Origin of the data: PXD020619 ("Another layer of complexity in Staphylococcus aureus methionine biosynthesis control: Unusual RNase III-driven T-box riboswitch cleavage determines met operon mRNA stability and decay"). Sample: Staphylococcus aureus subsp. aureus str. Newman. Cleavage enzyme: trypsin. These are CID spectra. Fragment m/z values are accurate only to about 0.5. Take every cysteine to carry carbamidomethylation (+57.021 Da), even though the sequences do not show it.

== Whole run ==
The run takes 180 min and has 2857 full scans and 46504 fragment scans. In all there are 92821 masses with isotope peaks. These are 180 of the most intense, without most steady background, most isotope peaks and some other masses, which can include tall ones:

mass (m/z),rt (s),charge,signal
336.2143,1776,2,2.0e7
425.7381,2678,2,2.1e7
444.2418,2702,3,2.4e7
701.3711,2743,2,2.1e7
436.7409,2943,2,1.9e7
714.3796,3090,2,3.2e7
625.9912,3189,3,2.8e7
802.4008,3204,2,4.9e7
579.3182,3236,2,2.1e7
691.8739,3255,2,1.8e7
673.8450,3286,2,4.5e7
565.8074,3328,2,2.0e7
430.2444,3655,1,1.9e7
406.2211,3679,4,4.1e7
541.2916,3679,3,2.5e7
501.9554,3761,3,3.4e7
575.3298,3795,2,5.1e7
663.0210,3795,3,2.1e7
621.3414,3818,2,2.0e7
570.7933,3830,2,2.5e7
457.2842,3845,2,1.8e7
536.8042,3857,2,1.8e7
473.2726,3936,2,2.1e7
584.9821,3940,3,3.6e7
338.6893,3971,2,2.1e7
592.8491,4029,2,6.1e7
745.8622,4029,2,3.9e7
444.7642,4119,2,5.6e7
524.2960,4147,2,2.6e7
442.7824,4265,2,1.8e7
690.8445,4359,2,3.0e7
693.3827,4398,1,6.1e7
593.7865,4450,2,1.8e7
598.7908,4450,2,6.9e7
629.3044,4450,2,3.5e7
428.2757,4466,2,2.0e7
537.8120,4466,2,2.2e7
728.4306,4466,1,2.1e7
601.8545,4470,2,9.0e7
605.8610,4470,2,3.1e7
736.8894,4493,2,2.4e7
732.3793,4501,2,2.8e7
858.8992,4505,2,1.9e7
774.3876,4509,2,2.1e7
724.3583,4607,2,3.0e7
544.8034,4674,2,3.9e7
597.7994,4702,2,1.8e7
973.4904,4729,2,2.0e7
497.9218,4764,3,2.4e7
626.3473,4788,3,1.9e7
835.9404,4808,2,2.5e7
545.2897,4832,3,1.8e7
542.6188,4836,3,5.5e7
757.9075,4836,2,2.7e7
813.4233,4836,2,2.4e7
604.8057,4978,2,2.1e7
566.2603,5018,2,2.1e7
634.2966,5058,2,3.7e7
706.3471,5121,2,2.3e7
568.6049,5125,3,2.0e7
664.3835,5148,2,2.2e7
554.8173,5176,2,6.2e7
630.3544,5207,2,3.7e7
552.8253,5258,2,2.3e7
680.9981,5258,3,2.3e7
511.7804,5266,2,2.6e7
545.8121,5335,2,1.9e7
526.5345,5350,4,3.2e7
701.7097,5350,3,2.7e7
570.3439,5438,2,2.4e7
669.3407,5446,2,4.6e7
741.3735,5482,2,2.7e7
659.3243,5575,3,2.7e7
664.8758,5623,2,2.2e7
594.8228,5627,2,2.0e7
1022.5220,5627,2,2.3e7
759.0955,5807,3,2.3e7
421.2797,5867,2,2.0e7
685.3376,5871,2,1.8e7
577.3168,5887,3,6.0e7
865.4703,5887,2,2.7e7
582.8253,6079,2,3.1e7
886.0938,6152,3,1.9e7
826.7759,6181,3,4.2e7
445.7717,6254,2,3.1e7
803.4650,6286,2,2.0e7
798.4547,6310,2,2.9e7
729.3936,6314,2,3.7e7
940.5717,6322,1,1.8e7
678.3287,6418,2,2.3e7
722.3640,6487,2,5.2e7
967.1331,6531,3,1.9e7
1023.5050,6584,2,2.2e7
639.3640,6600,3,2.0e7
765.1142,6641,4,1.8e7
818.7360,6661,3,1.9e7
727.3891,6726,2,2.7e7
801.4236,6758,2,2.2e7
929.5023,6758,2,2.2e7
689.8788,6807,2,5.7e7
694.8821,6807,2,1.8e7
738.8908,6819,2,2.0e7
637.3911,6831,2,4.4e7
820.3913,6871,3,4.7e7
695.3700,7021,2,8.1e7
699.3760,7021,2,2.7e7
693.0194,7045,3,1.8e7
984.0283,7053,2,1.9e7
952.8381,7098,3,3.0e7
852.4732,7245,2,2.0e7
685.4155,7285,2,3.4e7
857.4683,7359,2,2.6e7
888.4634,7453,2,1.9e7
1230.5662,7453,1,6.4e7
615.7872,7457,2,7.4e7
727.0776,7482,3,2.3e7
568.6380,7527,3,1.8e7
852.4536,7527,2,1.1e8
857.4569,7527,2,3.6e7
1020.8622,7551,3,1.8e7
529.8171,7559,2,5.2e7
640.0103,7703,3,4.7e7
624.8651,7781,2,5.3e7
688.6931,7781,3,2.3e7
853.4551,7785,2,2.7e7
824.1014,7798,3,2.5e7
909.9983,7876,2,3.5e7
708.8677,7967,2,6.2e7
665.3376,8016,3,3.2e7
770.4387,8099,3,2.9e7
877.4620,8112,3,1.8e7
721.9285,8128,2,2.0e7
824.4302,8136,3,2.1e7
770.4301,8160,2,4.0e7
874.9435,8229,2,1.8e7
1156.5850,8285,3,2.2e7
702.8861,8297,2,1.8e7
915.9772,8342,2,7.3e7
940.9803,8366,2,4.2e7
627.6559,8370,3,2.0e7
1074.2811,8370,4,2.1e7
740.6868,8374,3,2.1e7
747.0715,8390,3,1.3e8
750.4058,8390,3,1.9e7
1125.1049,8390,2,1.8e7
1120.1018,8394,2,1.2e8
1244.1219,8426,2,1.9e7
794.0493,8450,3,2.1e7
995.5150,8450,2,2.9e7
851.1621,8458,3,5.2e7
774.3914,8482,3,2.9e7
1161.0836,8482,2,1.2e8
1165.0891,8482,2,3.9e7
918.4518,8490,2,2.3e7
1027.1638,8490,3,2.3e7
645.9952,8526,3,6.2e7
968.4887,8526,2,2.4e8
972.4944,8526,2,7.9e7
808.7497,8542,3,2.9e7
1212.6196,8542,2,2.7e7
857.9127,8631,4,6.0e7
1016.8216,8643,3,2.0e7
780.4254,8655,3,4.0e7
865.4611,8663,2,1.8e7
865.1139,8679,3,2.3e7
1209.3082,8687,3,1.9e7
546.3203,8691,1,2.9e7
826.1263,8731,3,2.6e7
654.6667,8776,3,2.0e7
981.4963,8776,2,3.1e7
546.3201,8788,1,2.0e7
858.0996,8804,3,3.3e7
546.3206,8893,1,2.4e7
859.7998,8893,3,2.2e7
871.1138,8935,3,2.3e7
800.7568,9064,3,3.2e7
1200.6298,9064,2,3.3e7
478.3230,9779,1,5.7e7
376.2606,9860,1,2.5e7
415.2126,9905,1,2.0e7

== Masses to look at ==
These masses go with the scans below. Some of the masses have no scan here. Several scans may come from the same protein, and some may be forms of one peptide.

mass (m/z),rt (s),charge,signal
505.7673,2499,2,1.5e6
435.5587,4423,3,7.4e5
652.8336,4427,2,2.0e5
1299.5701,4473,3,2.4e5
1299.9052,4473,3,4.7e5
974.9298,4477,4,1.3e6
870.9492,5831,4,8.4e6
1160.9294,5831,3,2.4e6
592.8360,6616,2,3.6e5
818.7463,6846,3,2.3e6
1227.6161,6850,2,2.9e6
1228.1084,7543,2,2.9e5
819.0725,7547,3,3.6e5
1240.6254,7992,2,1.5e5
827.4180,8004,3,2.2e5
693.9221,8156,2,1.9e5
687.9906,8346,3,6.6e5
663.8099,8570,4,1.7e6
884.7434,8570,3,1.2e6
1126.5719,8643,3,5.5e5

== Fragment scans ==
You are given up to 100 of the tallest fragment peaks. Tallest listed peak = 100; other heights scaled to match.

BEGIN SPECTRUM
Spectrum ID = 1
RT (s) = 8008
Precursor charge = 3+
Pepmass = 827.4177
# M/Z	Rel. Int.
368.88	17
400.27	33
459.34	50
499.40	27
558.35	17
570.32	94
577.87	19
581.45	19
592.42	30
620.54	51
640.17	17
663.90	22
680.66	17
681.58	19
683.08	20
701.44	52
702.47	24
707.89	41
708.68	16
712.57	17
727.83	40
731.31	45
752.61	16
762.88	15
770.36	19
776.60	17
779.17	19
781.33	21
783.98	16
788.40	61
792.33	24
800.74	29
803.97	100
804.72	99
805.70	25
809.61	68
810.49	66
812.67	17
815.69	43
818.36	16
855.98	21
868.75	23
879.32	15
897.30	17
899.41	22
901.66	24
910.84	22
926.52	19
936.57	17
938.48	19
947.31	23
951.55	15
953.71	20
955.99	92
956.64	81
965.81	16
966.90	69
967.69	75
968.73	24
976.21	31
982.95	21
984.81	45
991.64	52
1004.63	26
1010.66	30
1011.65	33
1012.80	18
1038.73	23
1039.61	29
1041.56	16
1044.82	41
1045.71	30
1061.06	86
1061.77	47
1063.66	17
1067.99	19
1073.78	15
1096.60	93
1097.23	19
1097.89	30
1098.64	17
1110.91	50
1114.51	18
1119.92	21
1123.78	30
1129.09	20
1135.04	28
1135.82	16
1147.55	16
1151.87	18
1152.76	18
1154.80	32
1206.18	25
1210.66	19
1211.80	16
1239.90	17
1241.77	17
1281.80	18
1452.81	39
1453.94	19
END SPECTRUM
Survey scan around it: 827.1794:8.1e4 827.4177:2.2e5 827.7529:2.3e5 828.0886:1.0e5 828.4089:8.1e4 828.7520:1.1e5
Explained peaks: 459.34 is y4; 701.44 is y7; 788.40 is y8; 901.66 is y9; 1239.90 is y12; 620.54 is y12^2; 663.90 is y13^2; 879.32 is y16^2; 955.99 is y18^2; 991.64 is y19^2; 400.27 is b3; 499.40 is b4; 570.32 is b5; 1154.80 is b10; 1241.77 is b11; 1011.65 is b19^2; 951.55 is b9-NH3; 702.47 is y7 M+1
Proposed sequence: [Delta:H(2)C(2)]-VNCVAPGPFWSPLQISGGQPQSK (prob. 85%)

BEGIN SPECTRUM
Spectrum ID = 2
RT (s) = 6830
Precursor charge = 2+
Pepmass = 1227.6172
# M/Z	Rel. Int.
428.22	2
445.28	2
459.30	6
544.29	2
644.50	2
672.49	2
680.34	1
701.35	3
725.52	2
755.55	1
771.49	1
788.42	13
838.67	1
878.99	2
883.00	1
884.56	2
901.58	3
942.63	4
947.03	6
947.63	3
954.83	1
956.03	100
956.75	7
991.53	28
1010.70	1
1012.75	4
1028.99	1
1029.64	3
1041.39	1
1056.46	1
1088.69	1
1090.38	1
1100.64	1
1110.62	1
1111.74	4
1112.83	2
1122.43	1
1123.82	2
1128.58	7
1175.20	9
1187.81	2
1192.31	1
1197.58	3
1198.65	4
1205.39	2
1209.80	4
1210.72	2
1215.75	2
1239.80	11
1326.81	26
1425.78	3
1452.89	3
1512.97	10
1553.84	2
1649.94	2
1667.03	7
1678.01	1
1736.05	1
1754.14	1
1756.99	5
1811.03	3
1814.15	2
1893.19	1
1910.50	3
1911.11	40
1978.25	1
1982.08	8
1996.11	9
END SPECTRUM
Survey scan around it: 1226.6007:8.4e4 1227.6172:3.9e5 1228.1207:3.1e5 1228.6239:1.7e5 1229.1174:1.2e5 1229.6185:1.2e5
Compared with scan 1, this peptide measures about 26.01 Da lighter. Shared peaks include scan 1's y4, y7, y8, y9, y12, y18^2 and y19^2. Moved by the same mass: scan 1's b10 to 1128.58, b11 to 1215.75.
Explained peaks: 459.30 is y4; 701.35 is y7; 788.42 is y8; 901.58 is y9; 1029.64 is y10; 1239.80 is y12; 1326.81 is y13; 1512.97 is y14; 1756.99 is y16; 1814.15 is y17; 1911.11 is y18; 956.03 is y18^2; 1982.08 is y19; 991.53 is y19^2; 942.63 is b9; 1128.58 is b10; 1215.75 is b11; 1425.78 is b13; 1553.84 is b14; 1667.03 is b15; 1811.03 is b17; 1996.11 is b19; 1012.75 is y10-NH3; 947.03 is y18-H2O^2; 1111.74 is b10-NH3; 1197.58 is b11-H2O; 1198.65 is b11-NH3; 1112.83 is b10-NH3 M+1
Proposed sequence: VNCVAPGPFWSPLQISGGQPQSK (prob. 99%)

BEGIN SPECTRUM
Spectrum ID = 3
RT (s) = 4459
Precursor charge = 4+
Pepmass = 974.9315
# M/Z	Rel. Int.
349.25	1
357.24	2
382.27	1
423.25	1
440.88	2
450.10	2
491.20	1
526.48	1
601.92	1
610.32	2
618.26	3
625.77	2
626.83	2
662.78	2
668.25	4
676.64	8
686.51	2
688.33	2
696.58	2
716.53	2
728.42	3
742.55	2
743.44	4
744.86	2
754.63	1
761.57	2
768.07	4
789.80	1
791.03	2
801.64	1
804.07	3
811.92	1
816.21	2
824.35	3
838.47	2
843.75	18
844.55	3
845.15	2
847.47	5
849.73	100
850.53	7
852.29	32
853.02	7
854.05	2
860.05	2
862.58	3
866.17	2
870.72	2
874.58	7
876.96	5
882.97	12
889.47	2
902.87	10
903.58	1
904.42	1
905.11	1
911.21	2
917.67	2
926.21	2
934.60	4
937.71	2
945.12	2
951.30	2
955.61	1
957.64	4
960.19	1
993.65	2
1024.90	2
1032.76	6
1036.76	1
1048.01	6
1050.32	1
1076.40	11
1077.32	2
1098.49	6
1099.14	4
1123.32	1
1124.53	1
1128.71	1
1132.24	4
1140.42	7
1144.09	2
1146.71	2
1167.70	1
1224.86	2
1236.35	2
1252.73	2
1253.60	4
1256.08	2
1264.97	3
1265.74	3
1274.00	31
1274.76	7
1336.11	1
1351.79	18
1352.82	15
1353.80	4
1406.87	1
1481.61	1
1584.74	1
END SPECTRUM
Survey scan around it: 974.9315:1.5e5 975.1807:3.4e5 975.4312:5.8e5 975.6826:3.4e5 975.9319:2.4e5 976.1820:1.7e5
Explained peaks: 768.07 is y13^2; 852.29 is y15^2; 902.87 is y16^2; 1032.76 is y18^2; 1076.40 is y19^2; 1274.00 is y23^2; 849.73 is y23^3; 1351.79 is b11; 917.67 is b16^2; 843.75 is y23-H2O^3 or y23-NH3^3; 1352.82 is b11 M+1
Proposed sequence: TTDYEKQEQEVPGLQSEMTPAPDCGETSYQGHQR (prob. 90%)

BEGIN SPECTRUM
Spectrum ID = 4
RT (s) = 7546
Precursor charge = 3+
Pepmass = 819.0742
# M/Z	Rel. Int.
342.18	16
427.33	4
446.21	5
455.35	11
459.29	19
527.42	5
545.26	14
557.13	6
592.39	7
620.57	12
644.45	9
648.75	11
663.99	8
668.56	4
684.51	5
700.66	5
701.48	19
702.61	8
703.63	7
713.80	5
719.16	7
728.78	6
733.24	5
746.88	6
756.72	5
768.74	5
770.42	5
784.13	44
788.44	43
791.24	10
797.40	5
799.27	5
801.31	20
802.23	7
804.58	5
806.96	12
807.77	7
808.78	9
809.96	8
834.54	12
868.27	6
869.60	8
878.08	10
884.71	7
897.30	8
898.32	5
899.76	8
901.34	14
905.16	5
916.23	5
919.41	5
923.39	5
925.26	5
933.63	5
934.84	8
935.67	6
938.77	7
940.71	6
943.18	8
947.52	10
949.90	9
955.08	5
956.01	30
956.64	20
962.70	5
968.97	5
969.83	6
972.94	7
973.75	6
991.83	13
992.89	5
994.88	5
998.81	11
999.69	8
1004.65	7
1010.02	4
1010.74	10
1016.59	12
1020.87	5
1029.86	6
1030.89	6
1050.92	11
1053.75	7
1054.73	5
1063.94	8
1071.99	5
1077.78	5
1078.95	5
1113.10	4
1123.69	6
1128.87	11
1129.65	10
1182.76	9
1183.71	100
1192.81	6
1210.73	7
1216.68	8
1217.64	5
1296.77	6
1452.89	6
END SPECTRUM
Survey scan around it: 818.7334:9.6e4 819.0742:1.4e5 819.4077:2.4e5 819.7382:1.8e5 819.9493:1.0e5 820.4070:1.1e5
Against scan 2, the neutral mass is about 0.98 Da heavier. The peaks in common include that scan's y4, y7, y8, y9, y18^2 and y19^2.
Explained peaks: 459.29 is y4; 644.45 is y6; 701.48 is y7; 788.44 is y8; 901.34 is y9; 620.57 is y12^2; 663.99 is y13^2; 956.01 is y18^2; 991.83 is y19^2; 545.26 is b5; 1216.68 is b11; 834.54 is b15^2; 878.08 is b16^2; 934.84 is b18^2; 770.42 is y8-H2O; 702.61 is y7 M+1; 1217.64 is b11 M+1
Proposed sequence: VN[Deamidated]CVAPGPFWSPLQISGGQPQSK (prob. 90%)

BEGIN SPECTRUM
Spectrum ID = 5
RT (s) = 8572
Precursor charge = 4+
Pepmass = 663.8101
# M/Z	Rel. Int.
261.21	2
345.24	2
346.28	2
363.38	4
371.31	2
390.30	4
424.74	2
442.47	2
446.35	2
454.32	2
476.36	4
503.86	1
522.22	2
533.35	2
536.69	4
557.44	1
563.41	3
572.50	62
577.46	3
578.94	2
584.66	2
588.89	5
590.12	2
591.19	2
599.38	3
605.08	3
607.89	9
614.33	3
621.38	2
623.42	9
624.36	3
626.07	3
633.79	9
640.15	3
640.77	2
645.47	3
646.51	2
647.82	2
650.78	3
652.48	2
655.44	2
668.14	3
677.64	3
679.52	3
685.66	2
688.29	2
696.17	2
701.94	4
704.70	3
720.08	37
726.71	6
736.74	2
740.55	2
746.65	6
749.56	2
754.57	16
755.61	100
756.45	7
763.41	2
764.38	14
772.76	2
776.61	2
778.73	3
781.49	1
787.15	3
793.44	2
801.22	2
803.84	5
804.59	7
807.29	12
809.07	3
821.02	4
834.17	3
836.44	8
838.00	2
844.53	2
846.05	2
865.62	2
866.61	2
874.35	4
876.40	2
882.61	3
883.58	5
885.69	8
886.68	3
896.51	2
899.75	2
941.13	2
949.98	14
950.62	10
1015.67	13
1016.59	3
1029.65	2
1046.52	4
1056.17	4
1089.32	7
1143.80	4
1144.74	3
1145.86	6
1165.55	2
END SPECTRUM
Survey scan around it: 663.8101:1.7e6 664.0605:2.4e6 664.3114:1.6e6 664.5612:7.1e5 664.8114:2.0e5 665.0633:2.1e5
Explained peaks: 476.36 is y4; 623.42 is y5; 754.57 is y6; 883.58 is y7; 1046.52 is y8; 1143.80 is y9; 572.50 is y9^2; 607.89 is y10^2; 720.08 is b12^2; 755.61 is b13^2; 885.69 is b15^2; 949.98 is b16^2; 633.79 is b16^3; 1015.67 is b17^2; 1145.86 is b19^2; 764.38 is b19^3; 807.29 is b20^3; 624.36 is y5 M+1; 1144.74 is y9 M+1
Proposed sequence: FKDAMHLADFFDAPYEMFLESK (prob. 99%)

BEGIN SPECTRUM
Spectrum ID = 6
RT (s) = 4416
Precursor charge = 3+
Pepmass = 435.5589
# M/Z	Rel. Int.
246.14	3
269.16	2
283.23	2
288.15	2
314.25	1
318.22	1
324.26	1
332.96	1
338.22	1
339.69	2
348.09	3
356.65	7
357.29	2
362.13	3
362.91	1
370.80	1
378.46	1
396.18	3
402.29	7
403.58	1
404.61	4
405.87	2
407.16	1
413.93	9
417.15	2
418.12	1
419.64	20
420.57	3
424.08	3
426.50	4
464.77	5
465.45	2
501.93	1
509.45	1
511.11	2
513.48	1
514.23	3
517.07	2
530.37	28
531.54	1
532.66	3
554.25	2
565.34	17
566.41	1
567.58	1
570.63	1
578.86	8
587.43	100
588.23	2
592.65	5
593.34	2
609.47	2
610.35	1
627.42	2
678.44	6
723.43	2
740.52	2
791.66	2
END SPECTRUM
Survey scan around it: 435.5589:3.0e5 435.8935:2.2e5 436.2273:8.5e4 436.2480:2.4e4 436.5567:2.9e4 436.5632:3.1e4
Explained peaks: 402.29 is y3; 565.34 is y4; 283.23 is y4^2; 678.44 is y5; 791.66 is y6; 396.18 is y6^2; 464.77 is y7^2; 530.37 is y8^2; 587.43 is y9^2; 246.14 is b2; 514.23 is b4; 566.41 is y4 M+1
Proposed sequence: MNMHILYNLR (prob. 99%)

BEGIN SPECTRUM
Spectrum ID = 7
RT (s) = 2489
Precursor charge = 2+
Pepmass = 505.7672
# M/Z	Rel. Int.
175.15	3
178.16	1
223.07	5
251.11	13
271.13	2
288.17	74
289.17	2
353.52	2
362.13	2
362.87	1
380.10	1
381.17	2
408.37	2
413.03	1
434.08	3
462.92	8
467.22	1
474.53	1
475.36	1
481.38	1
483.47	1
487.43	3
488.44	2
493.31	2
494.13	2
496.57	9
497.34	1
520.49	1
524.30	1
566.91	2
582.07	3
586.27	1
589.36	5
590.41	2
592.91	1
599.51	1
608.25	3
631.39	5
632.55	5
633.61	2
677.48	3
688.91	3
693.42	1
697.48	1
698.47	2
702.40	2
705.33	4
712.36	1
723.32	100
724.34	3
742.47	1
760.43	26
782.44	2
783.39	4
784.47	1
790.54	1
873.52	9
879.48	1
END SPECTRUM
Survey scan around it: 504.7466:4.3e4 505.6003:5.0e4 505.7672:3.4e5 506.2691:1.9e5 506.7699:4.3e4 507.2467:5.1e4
Explained peaks: 175.15 is y1; 288.17 is y2; 631.39 is y5; 760.43 is y6; 873.52 is y7; 251.11 is b2; 608.25 is b5; 723.32 is b6; 271.13 is y2-NH3; 705.33 is b6-H2O; 223.07 is a2; 496.57 is precursor-H2O^2; 724.34 is b6 M+1
Proposed sequence: HLEEVDIR (prob. 99%)

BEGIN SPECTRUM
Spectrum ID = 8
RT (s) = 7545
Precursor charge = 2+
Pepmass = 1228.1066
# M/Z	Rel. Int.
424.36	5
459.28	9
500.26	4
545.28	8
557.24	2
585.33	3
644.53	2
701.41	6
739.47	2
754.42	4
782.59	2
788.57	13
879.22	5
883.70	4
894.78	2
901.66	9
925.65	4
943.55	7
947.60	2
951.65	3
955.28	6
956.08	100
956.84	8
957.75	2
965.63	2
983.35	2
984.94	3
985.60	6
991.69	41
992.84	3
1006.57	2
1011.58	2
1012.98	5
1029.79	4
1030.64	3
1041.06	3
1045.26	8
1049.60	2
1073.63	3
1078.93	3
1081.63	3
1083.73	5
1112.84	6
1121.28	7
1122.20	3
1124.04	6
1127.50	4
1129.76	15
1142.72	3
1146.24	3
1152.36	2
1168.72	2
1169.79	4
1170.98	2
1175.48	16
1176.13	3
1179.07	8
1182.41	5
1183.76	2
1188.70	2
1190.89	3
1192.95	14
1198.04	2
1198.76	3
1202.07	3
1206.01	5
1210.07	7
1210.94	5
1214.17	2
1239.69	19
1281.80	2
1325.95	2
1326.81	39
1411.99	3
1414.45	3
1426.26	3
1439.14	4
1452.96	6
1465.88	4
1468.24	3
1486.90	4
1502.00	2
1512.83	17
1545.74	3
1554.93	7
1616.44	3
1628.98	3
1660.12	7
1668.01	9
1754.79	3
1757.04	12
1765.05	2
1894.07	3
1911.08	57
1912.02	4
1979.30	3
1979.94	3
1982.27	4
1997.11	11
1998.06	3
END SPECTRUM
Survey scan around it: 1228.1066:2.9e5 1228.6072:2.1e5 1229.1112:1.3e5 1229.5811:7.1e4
Same neutral mass as scan 4, at another charge and at about the same time. Shared peaks include scan 4's b5, y4, y6, y7, y8, y9, y18^2 and y19^2.
Explained peaks: 459.28 is y4; 644.53 is y6; 701.41 is y7; 788.57 is y8; 901.66 is y9; 1029.79 is y10; 1142.72 is y11; 1239.69 is y12; 1326.81 is y13; 1512.83 is y14; 1660.12 is y15; 1757.04 is y16; 1911.08 is y18; 956.08 is y18^2; 1982.27 is y19; 991.69 is y19^2; 1179.07 is y22^2; 545.28 is b5; 943.55 is b9; 1129.76 is b10; 1554.93 is b14; 1668.01 is b15; 1997.11 is b19; 1011.58 is y10-H2O; 1894.07 is y18-NH3; 925.65 is b9-H2O; 1198.76 is b11-H2O; 1188.70 is a11; 1030.64 is y10 M+1; 1912.02 is y18 M+1; 1998.06 is b19 M+1
Proposed sequence: VN[Deamidated]CVAPGPFWSPLQISGGQPQSK (prob. 95%)

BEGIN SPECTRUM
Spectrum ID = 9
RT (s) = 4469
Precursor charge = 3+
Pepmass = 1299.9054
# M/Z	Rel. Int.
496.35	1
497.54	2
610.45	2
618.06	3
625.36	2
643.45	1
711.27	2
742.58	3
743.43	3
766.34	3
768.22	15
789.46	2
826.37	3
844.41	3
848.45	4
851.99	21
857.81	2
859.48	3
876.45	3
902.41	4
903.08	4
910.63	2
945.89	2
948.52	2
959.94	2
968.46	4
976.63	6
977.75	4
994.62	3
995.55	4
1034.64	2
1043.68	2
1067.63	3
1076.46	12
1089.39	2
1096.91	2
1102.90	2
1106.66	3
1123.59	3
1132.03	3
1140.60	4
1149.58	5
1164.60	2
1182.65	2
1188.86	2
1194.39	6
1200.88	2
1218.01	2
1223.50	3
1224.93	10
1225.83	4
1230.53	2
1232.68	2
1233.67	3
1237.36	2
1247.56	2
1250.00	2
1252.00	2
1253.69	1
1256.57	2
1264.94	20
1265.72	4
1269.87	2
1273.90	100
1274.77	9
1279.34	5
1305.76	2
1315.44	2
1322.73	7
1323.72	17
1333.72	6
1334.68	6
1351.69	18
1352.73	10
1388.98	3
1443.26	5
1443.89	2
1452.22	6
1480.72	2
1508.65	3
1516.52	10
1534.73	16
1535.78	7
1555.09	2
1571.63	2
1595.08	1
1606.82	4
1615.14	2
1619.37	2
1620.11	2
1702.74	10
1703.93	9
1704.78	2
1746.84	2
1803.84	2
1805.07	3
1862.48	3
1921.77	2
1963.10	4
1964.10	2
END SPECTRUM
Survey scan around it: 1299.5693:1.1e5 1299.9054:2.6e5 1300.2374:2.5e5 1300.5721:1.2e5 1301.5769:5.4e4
Against scan 3, the neutral mass is about 1.00 Da heavier. Shared peaks include scan 3's b11, y13^2, y16^2, y19^2 and y23^2.
Explained peaks: 497.54 is y4; 876.45 is y7; 768.22 is y13^2; 1606.82 is y14; 903.08 is y16^2; 1076.46 is y19^2; 1140.60 is y20^2; 1273.90 is y23^2; 1516.52 is y27^2; 610.45 is b5; 995.55 is b8; 1123.59 is b9; 1351.69 is b11; 1746.84 is b15; 1963.10 is b17; 1862.48 is b33^2; 859.48 is y7-NH3; 848.45 is b7-H2O; 1333.72 is b11-H2O; 1323.72 is y11 or y24^2; 1352.73 is b11 M+1; 1964.10 is b17 M+1
Proposed sequence: TTDYEKQEQEVPGLQSEMTPAPDCGETSYQ[Deamidated]GHQR (prob. 50%) / TTDYEKQEQEVPGLQSEMTPAPDCGETSYQGHQ[Deamidated]R (prob. 30%) / TTDYEKQEQEVPGLQSEMTPAPDCGETSYQGHQR at M+1 (prob. 10%)

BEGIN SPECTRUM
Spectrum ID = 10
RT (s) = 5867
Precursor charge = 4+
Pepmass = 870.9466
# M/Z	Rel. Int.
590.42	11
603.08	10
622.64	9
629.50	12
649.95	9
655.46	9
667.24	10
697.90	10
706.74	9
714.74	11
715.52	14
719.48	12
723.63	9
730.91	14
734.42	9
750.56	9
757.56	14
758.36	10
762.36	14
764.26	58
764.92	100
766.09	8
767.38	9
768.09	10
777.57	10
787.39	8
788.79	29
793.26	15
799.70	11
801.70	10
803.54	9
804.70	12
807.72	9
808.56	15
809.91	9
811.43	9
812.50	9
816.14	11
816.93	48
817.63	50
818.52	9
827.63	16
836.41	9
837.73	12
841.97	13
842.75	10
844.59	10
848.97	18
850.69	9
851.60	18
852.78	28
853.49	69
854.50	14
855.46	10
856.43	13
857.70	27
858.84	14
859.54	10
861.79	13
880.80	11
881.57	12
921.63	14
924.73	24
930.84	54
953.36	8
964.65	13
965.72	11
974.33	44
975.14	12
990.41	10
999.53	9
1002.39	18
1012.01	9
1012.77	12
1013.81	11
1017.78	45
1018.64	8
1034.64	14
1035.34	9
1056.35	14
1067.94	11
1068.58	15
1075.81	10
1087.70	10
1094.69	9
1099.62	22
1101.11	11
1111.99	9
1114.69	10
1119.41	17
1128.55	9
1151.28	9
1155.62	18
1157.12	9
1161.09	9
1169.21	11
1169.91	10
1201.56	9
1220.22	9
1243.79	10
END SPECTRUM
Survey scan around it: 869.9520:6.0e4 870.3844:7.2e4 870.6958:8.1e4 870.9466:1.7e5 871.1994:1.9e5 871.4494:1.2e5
Explained peaks: 1114.69 is y10; 1201.56 is y11; 817.63 is y15^2; 881.57 is y16^2; 930.84 is y17^2; 974.33 is y18^2; 1068.58 is y20^2; 590.42 is b5; 924.73 is b18^2; 1034.64 is b20^2; 1017.78 is y9 or y19^2
Proposed sequence: ALEYLKPGASITTTSSVQGYN[Deamidated]PSPILHDYAASK (prob. 35%) / ALEYLKPGASITTTSSVQGYNPSPILHDYAASK at M+1 (prob. 25%) / ALEYLKPGASITTTSSVQ[Deamidated]GYNPSPILHDYAASK (prob. 20%)

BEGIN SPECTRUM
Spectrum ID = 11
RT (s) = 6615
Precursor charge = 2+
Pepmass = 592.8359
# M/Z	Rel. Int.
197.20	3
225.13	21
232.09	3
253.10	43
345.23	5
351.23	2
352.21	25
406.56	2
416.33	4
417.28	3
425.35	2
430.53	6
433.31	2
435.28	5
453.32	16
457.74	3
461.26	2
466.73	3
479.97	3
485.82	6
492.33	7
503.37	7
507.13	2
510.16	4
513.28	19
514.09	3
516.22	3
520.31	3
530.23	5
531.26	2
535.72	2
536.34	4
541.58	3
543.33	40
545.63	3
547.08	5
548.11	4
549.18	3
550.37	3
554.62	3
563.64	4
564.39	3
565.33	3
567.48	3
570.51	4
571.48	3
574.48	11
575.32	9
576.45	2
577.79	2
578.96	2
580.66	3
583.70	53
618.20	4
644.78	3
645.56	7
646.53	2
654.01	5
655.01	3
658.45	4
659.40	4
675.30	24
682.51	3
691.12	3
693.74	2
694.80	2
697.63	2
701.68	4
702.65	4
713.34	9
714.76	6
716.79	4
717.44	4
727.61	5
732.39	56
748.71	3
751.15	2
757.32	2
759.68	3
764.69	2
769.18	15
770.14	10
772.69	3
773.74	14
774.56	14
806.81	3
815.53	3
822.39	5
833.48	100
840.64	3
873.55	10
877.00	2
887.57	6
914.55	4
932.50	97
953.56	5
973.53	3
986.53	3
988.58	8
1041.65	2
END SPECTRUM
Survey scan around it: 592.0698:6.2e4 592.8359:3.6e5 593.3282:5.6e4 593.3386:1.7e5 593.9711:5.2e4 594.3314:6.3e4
Explained peaks: 232.09 is y2; 345.23 is y3; 416.33 is y4; 503.37 is y5; 675.30 is y7; 732.39 is y8; 833.48 is y9; 932.50 is y10; 253.10 is b2; 352.21 is b3; 453.32 is b4; 567.48 is b6; 682.51 is b7; 769.18 is b8; 953.56 is b10; 435.28 is b4-H2O; 492.33 is b5-H2O; 225.13 is a2; 425.35 is a4; 583.70 is precursor-H2O^2
Proposed sequence: [Delta:H(2)C(2)]-ILVTGGDSAIGR (prob. 70%)

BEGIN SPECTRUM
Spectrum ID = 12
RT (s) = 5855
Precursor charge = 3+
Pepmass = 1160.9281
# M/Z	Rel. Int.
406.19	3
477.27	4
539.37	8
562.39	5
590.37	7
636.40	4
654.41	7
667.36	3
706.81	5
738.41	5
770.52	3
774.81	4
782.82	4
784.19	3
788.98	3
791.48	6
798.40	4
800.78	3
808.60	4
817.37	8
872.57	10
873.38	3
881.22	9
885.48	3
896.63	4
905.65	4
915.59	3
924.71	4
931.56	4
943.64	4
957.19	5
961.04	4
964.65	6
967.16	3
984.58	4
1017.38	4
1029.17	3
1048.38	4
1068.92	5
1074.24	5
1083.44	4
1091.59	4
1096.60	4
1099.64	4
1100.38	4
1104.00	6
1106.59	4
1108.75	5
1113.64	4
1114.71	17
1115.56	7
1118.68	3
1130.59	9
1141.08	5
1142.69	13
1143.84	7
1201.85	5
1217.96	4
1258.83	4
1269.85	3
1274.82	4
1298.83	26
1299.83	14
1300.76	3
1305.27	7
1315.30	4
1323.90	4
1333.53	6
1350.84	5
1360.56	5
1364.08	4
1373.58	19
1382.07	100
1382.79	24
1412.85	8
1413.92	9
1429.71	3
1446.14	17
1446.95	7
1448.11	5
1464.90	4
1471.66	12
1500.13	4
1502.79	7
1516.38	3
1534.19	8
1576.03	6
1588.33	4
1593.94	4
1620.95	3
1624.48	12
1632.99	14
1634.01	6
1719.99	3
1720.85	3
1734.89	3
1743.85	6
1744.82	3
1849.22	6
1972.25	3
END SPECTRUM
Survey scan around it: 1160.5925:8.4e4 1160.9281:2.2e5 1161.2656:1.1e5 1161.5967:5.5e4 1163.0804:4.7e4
Explained peaks: 539.37 is y5; 654.41 is y6; 791.48 is y7; 1114.71 is y10; 1201.85 is y11; 1298.83 is y12; 1412.85 is y13; 1632.99 is y15; 817.37 is y15^2; 1269.85 is y24^2; 1305.27 is y25^2; 1382.07 is y27^2; 1446.14 is y28^2; 477.27 is b4; 590.37 is b5; 872.57 is b8; 943.64 is b9; 1620.95 is b16; 1719.99 is b17; 1849.22 is b18; 1471.66 is b28^2; 1624.48 is b31^2; 636.40 is y6-H2O; 1373.58 is y27-H2O^2; 873.38 is b8 M+1; 1115.56 is y10 M+1; 1299.83 is y12 M+1; 1634.01 is y15 M+1; 1720.85 is b17 M+1
Proposed sequence: ALEYLKPGASITTTSSVQ[Deamidated]GYNPSPILHDYAASK (prob. 40%) / ALEYLKPGASITTTSSVQGYN[Deamidated]PSPILHDYAASK (prob. 35%) / ALEYLKPGASITTTSSVQGYNPSPILHDYAASK at M+1 (prob. 15%)

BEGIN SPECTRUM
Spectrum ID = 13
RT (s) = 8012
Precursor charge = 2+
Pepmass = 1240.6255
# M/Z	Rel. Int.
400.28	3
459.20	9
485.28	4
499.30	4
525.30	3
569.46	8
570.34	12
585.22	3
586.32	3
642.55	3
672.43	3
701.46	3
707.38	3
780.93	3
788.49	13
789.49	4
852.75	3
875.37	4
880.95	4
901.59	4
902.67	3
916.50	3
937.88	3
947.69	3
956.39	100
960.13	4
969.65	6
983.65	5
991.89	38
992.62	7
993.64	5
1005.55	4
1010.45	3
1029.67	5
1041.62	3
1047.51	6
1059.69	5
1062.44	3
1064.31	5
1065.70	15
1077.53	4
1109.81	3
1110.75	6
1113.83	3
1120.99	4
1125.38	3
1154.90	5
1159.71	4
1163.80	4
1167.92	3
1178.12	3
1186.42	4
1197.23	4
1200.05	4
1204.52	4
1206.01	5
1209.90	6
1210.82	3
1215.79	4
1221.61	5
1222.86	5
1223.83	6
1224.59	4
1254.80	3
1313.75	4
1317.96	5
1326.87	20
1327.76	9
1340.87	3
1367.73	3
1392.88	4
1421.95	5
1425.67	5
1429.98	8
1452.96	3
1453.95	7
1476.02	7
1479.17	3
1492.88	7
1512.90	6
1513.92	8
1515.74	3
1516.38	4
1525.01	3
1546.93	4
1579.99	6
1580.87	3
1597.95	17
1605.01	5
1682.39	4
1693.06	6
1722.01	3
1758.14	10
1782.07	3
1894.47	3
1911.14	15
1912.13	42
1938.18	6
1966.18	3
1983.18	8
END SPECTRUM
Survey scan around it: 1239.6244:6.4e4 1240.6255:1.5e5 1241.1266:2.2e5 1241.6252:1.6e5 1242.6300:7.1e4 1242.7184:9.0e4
The same neutral mass as scan 1, in a different charge state and at about the same time. Recurring here: scan 1's b4, b5, y4, y7, y8, y9, y18^2 and y19^2.
Explained peaks: 459.20 is y4; 701.46 is y7; 788.49 is y8; 901.59 is y9; 1029.67 is y10; 1326.87 is y13; 1512.90 is y14; 1911.14 is y18; 956.39 is y18^2; 991.89 is y19^2; 400.28 is b3; 499.30 is b4; 570.34 is b5; 1579.99 is b14; 1693.06 is b15; 569.46 is y5-H2O; 707.38 is b7-NH3; 789.49 is y8 M+1; 902.67 is y9 M+1; 1327.76 is y13 M+1; 1580.87 is b14 M+1
Proposed sequence: [Delta:H(2)C(2)]-VNCVAPGPFWSPLQISGGQPQSK (prob. 90%)

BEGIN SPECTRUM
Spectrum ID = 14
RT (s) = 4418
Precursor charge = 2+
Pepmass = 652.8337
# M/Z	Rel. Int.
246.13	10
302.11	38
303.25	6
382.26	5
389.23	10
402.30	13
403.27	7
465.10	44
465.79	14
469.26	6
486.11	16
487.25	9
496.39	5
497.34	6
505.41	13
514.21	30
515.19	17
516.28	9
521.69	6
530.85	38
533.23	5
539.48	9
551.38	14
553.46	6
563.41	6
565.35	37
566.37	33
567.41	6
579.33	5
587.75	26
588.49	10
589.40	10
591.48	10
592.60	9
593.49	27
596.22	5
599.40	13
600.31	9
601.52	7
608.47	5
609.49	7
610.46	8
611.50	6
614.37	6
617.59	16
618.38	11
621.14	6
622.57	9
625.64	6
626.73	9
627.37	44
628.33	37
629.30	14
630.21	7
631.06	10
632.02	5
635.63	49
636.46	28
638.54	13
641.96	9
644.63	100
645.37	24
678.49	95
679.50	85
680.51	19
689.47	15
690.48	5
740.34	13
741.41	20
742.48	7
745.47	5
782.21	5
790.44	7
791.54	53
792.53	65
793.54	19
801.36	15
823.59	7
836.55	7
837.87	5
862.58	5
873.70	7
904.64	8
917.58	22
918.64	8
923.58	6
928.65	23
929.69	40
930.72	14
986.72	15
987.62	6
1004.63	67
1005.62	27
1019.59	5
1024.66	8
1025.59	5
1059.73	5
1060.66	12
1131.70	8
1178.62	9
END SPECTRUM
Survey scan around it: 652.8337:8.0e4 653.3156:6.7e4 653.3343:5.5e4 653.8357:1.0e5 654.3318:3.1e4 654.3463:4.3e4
The same neutral mass as scan 6, in a different charge state and at about the same time. Shared peaks include that scan's b2, b4, y3, y4, y5, y6 and y7^2.
Explained peaks: 402.30 is y3; 565.35 is y4; 678.49 is y5; 791.54 is y6; 928.65 is y7; 465.10 is y7^2; 1059.73 is y8; 246.13 is b2; 514.21 is b4; 627.37 is b5; 740.34 is b6; 496.39 is b4-H2O; 497.34 is b4-NH3; 599.40 is a5
Proposed sequence: MNMHILYNLR (prob. 99%)

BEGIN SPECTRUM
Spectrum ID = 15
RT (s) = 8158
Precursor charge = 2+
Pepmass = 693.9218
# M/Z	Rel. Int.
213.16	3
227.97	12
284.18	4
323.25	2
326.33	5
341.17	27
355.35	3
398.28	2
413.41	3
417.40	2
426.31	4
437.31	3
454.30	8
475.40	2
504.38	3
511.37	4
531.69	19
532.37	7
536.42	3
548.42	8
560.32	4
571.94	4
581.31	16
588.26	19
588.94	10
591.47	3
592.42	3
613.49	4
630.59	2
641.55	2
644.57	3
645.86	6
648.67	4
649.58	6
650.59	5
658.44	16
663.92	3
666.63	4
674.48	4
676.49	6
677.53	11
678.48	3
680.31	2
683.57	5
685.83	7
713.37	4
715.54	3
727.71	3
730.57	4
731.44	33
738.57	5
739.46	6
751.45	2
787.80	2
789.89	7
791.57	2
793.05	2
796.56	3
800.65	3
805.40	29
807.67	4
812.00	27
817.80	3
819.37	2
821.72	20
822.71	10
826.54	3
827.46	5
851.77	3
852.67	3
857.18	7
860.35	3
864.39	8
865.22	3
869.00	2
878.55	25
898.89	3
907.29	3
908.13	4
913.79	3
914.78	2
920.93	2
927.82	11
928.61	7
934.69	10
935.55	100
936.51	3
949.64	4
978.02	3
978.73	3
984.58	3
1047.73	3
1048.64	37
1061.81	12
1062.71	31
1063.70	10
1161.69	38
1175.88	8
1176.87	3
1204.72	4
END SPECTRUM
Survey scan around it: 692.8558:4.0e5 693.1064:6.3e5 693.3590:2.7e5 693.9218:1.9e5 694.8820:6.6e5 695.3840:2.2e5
Explained peaks: 504.38 is y4; 1061.81 is y9; 531.69 is y9^2; 588.26 is y10^2; 213.16 is b2; 326.33 is b3; 536.42 is b5; 649.58 is b6; 796.56 is b7
Proposed sequence: IVLPLIFSSIER (prob. 90%)

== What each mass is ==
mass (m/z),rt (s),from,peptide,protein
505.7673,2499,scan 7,HLEEVDIR,Uncharacterized protein (A0A0H3K6X7)
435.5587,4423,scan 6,MNMHILYNLR,Uncharacterized protein (A0A0H3K6X7)
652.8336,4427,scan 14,MNMHILYNLR,Uncharacterized protein (A0A0H3K6X7)
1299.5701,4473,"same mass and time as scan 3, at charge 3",TTDYEKQEQEVPGLQSEMTPAPDCGETSYQGHQR,"Oxidoreductase, short chain dehydrogenase/reductase family protein (A0A0H3KEP6)"
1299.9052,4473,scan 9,TTDYEKQEQEVPGLQSEMTPAPDCGETSYQ[Deamidated]GHQR (modification uncertain),"Oxidoreductase, short chain dehydrogenase/reductase family protein (A0A0H3KEP6)"
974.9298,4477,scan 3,TTDYEKQEQEVPGLQSEMTPAPDCGETSYQGHQR,"Oxidoreductase, short chain dehydrogenase/reductase family protein (A0A0H3KEP6)"
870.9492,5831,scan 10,ALEYLKPGASITTTSSVQGYN[Deamidated]PSPILHDYAASK (modification uncertain),"Oxidoreductase, short chain dehydrogenase/reductase family protein (A0A0H3KEP6)"
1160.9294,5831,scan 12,ALEYLKPGASITTTSSVQ[Deamidated]GYNPSPILHDYAASK (modification uncertain),"Oxidoreductase, short chain dehydrogenase/reductase family protein (A0A0H3KEP6)"
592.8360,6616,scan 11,[Delta:H(2)C(2)]-ILVTGGDSAIGR (uncertain),"Oxidoreductase, short chain dehydrogenase/reductase family protein (A0A0H3KEP6), if the peptide is right"
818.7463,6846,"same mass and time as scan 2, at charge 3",VNCVAPGPFWSPLQISGGQPQSK,"Oxidoreductase, short chain dehydrogenase/reductase family protein (A0A0H3KEP6)"
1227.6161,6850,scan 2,VNCVAPGPFWSPLQISGGQPQSK,"Oxidoreductase, short chain dehydrogenase/reductase family protein (A0A0H3KEP6)"
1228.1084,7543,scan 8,VN[Deamidated]CVAPGPFWSPLQISGGQPQSK,"Oxidoreductase, short chain dehydrogenase/reductase family protein (A0A0H3KEP6)"
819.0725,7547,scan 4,VN[Deamidated]CVAPGPFWSPLQISGGQPQSK,"Oxidoreductase, short chain dehydrogenase/reductase family protein (A0A0H3KEP6)"
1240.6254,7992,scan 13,[Delta:H(2)C(2)]-VNCVAPGPFWSPLQISGGQPQSK,"Oxidoreductase, short chain dehydrogenase/reductase family protein (A0A0H3KEP6)"
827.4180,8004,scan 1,[Delta:H(2)C(2)]-VNCVAPGPFWSPLQISGGQPQSK,"Oxidoreductase, short chain dehydrogenase/reductase family protein (A0A0H3KEP6)"
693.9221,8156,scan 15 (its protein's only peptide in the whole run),IVLPLIFSSIER,Cobalt transport family protein (A0A0H3KJ95) (rests on one peptide)
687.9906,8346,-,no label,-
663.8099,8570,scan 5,FKDAMHLADFFDAPYEMFLESK,Uncharacterized protein (A0A0H3K6X7)
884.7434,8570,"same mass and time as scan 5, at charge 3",FKDAMHLADFFDAPYEMFLESK,Uncharacterized protein (A0A0H3K6X7)
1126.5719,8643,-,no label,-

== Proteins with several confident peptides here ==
- Scans 1, 2, 3, 4, 8, 9, 10, 12 and 13: 3 peptides of Oxidoreductase, short chain dehydrogenase/reductase family protein (NWMN_2229, A0A0H3KEP6). These scans cover residues 12-45, 170-202 and 223-245 of its 293 residues. Scan 11 may belong here too.
- Scans 5, 6, 7 and 14: 3 peptides of Uncharacterized protein (NWMN_0365, A0A0H3K6X7). These scans cover residues 1-10, 49-70 and 77-84 of its 87 residues.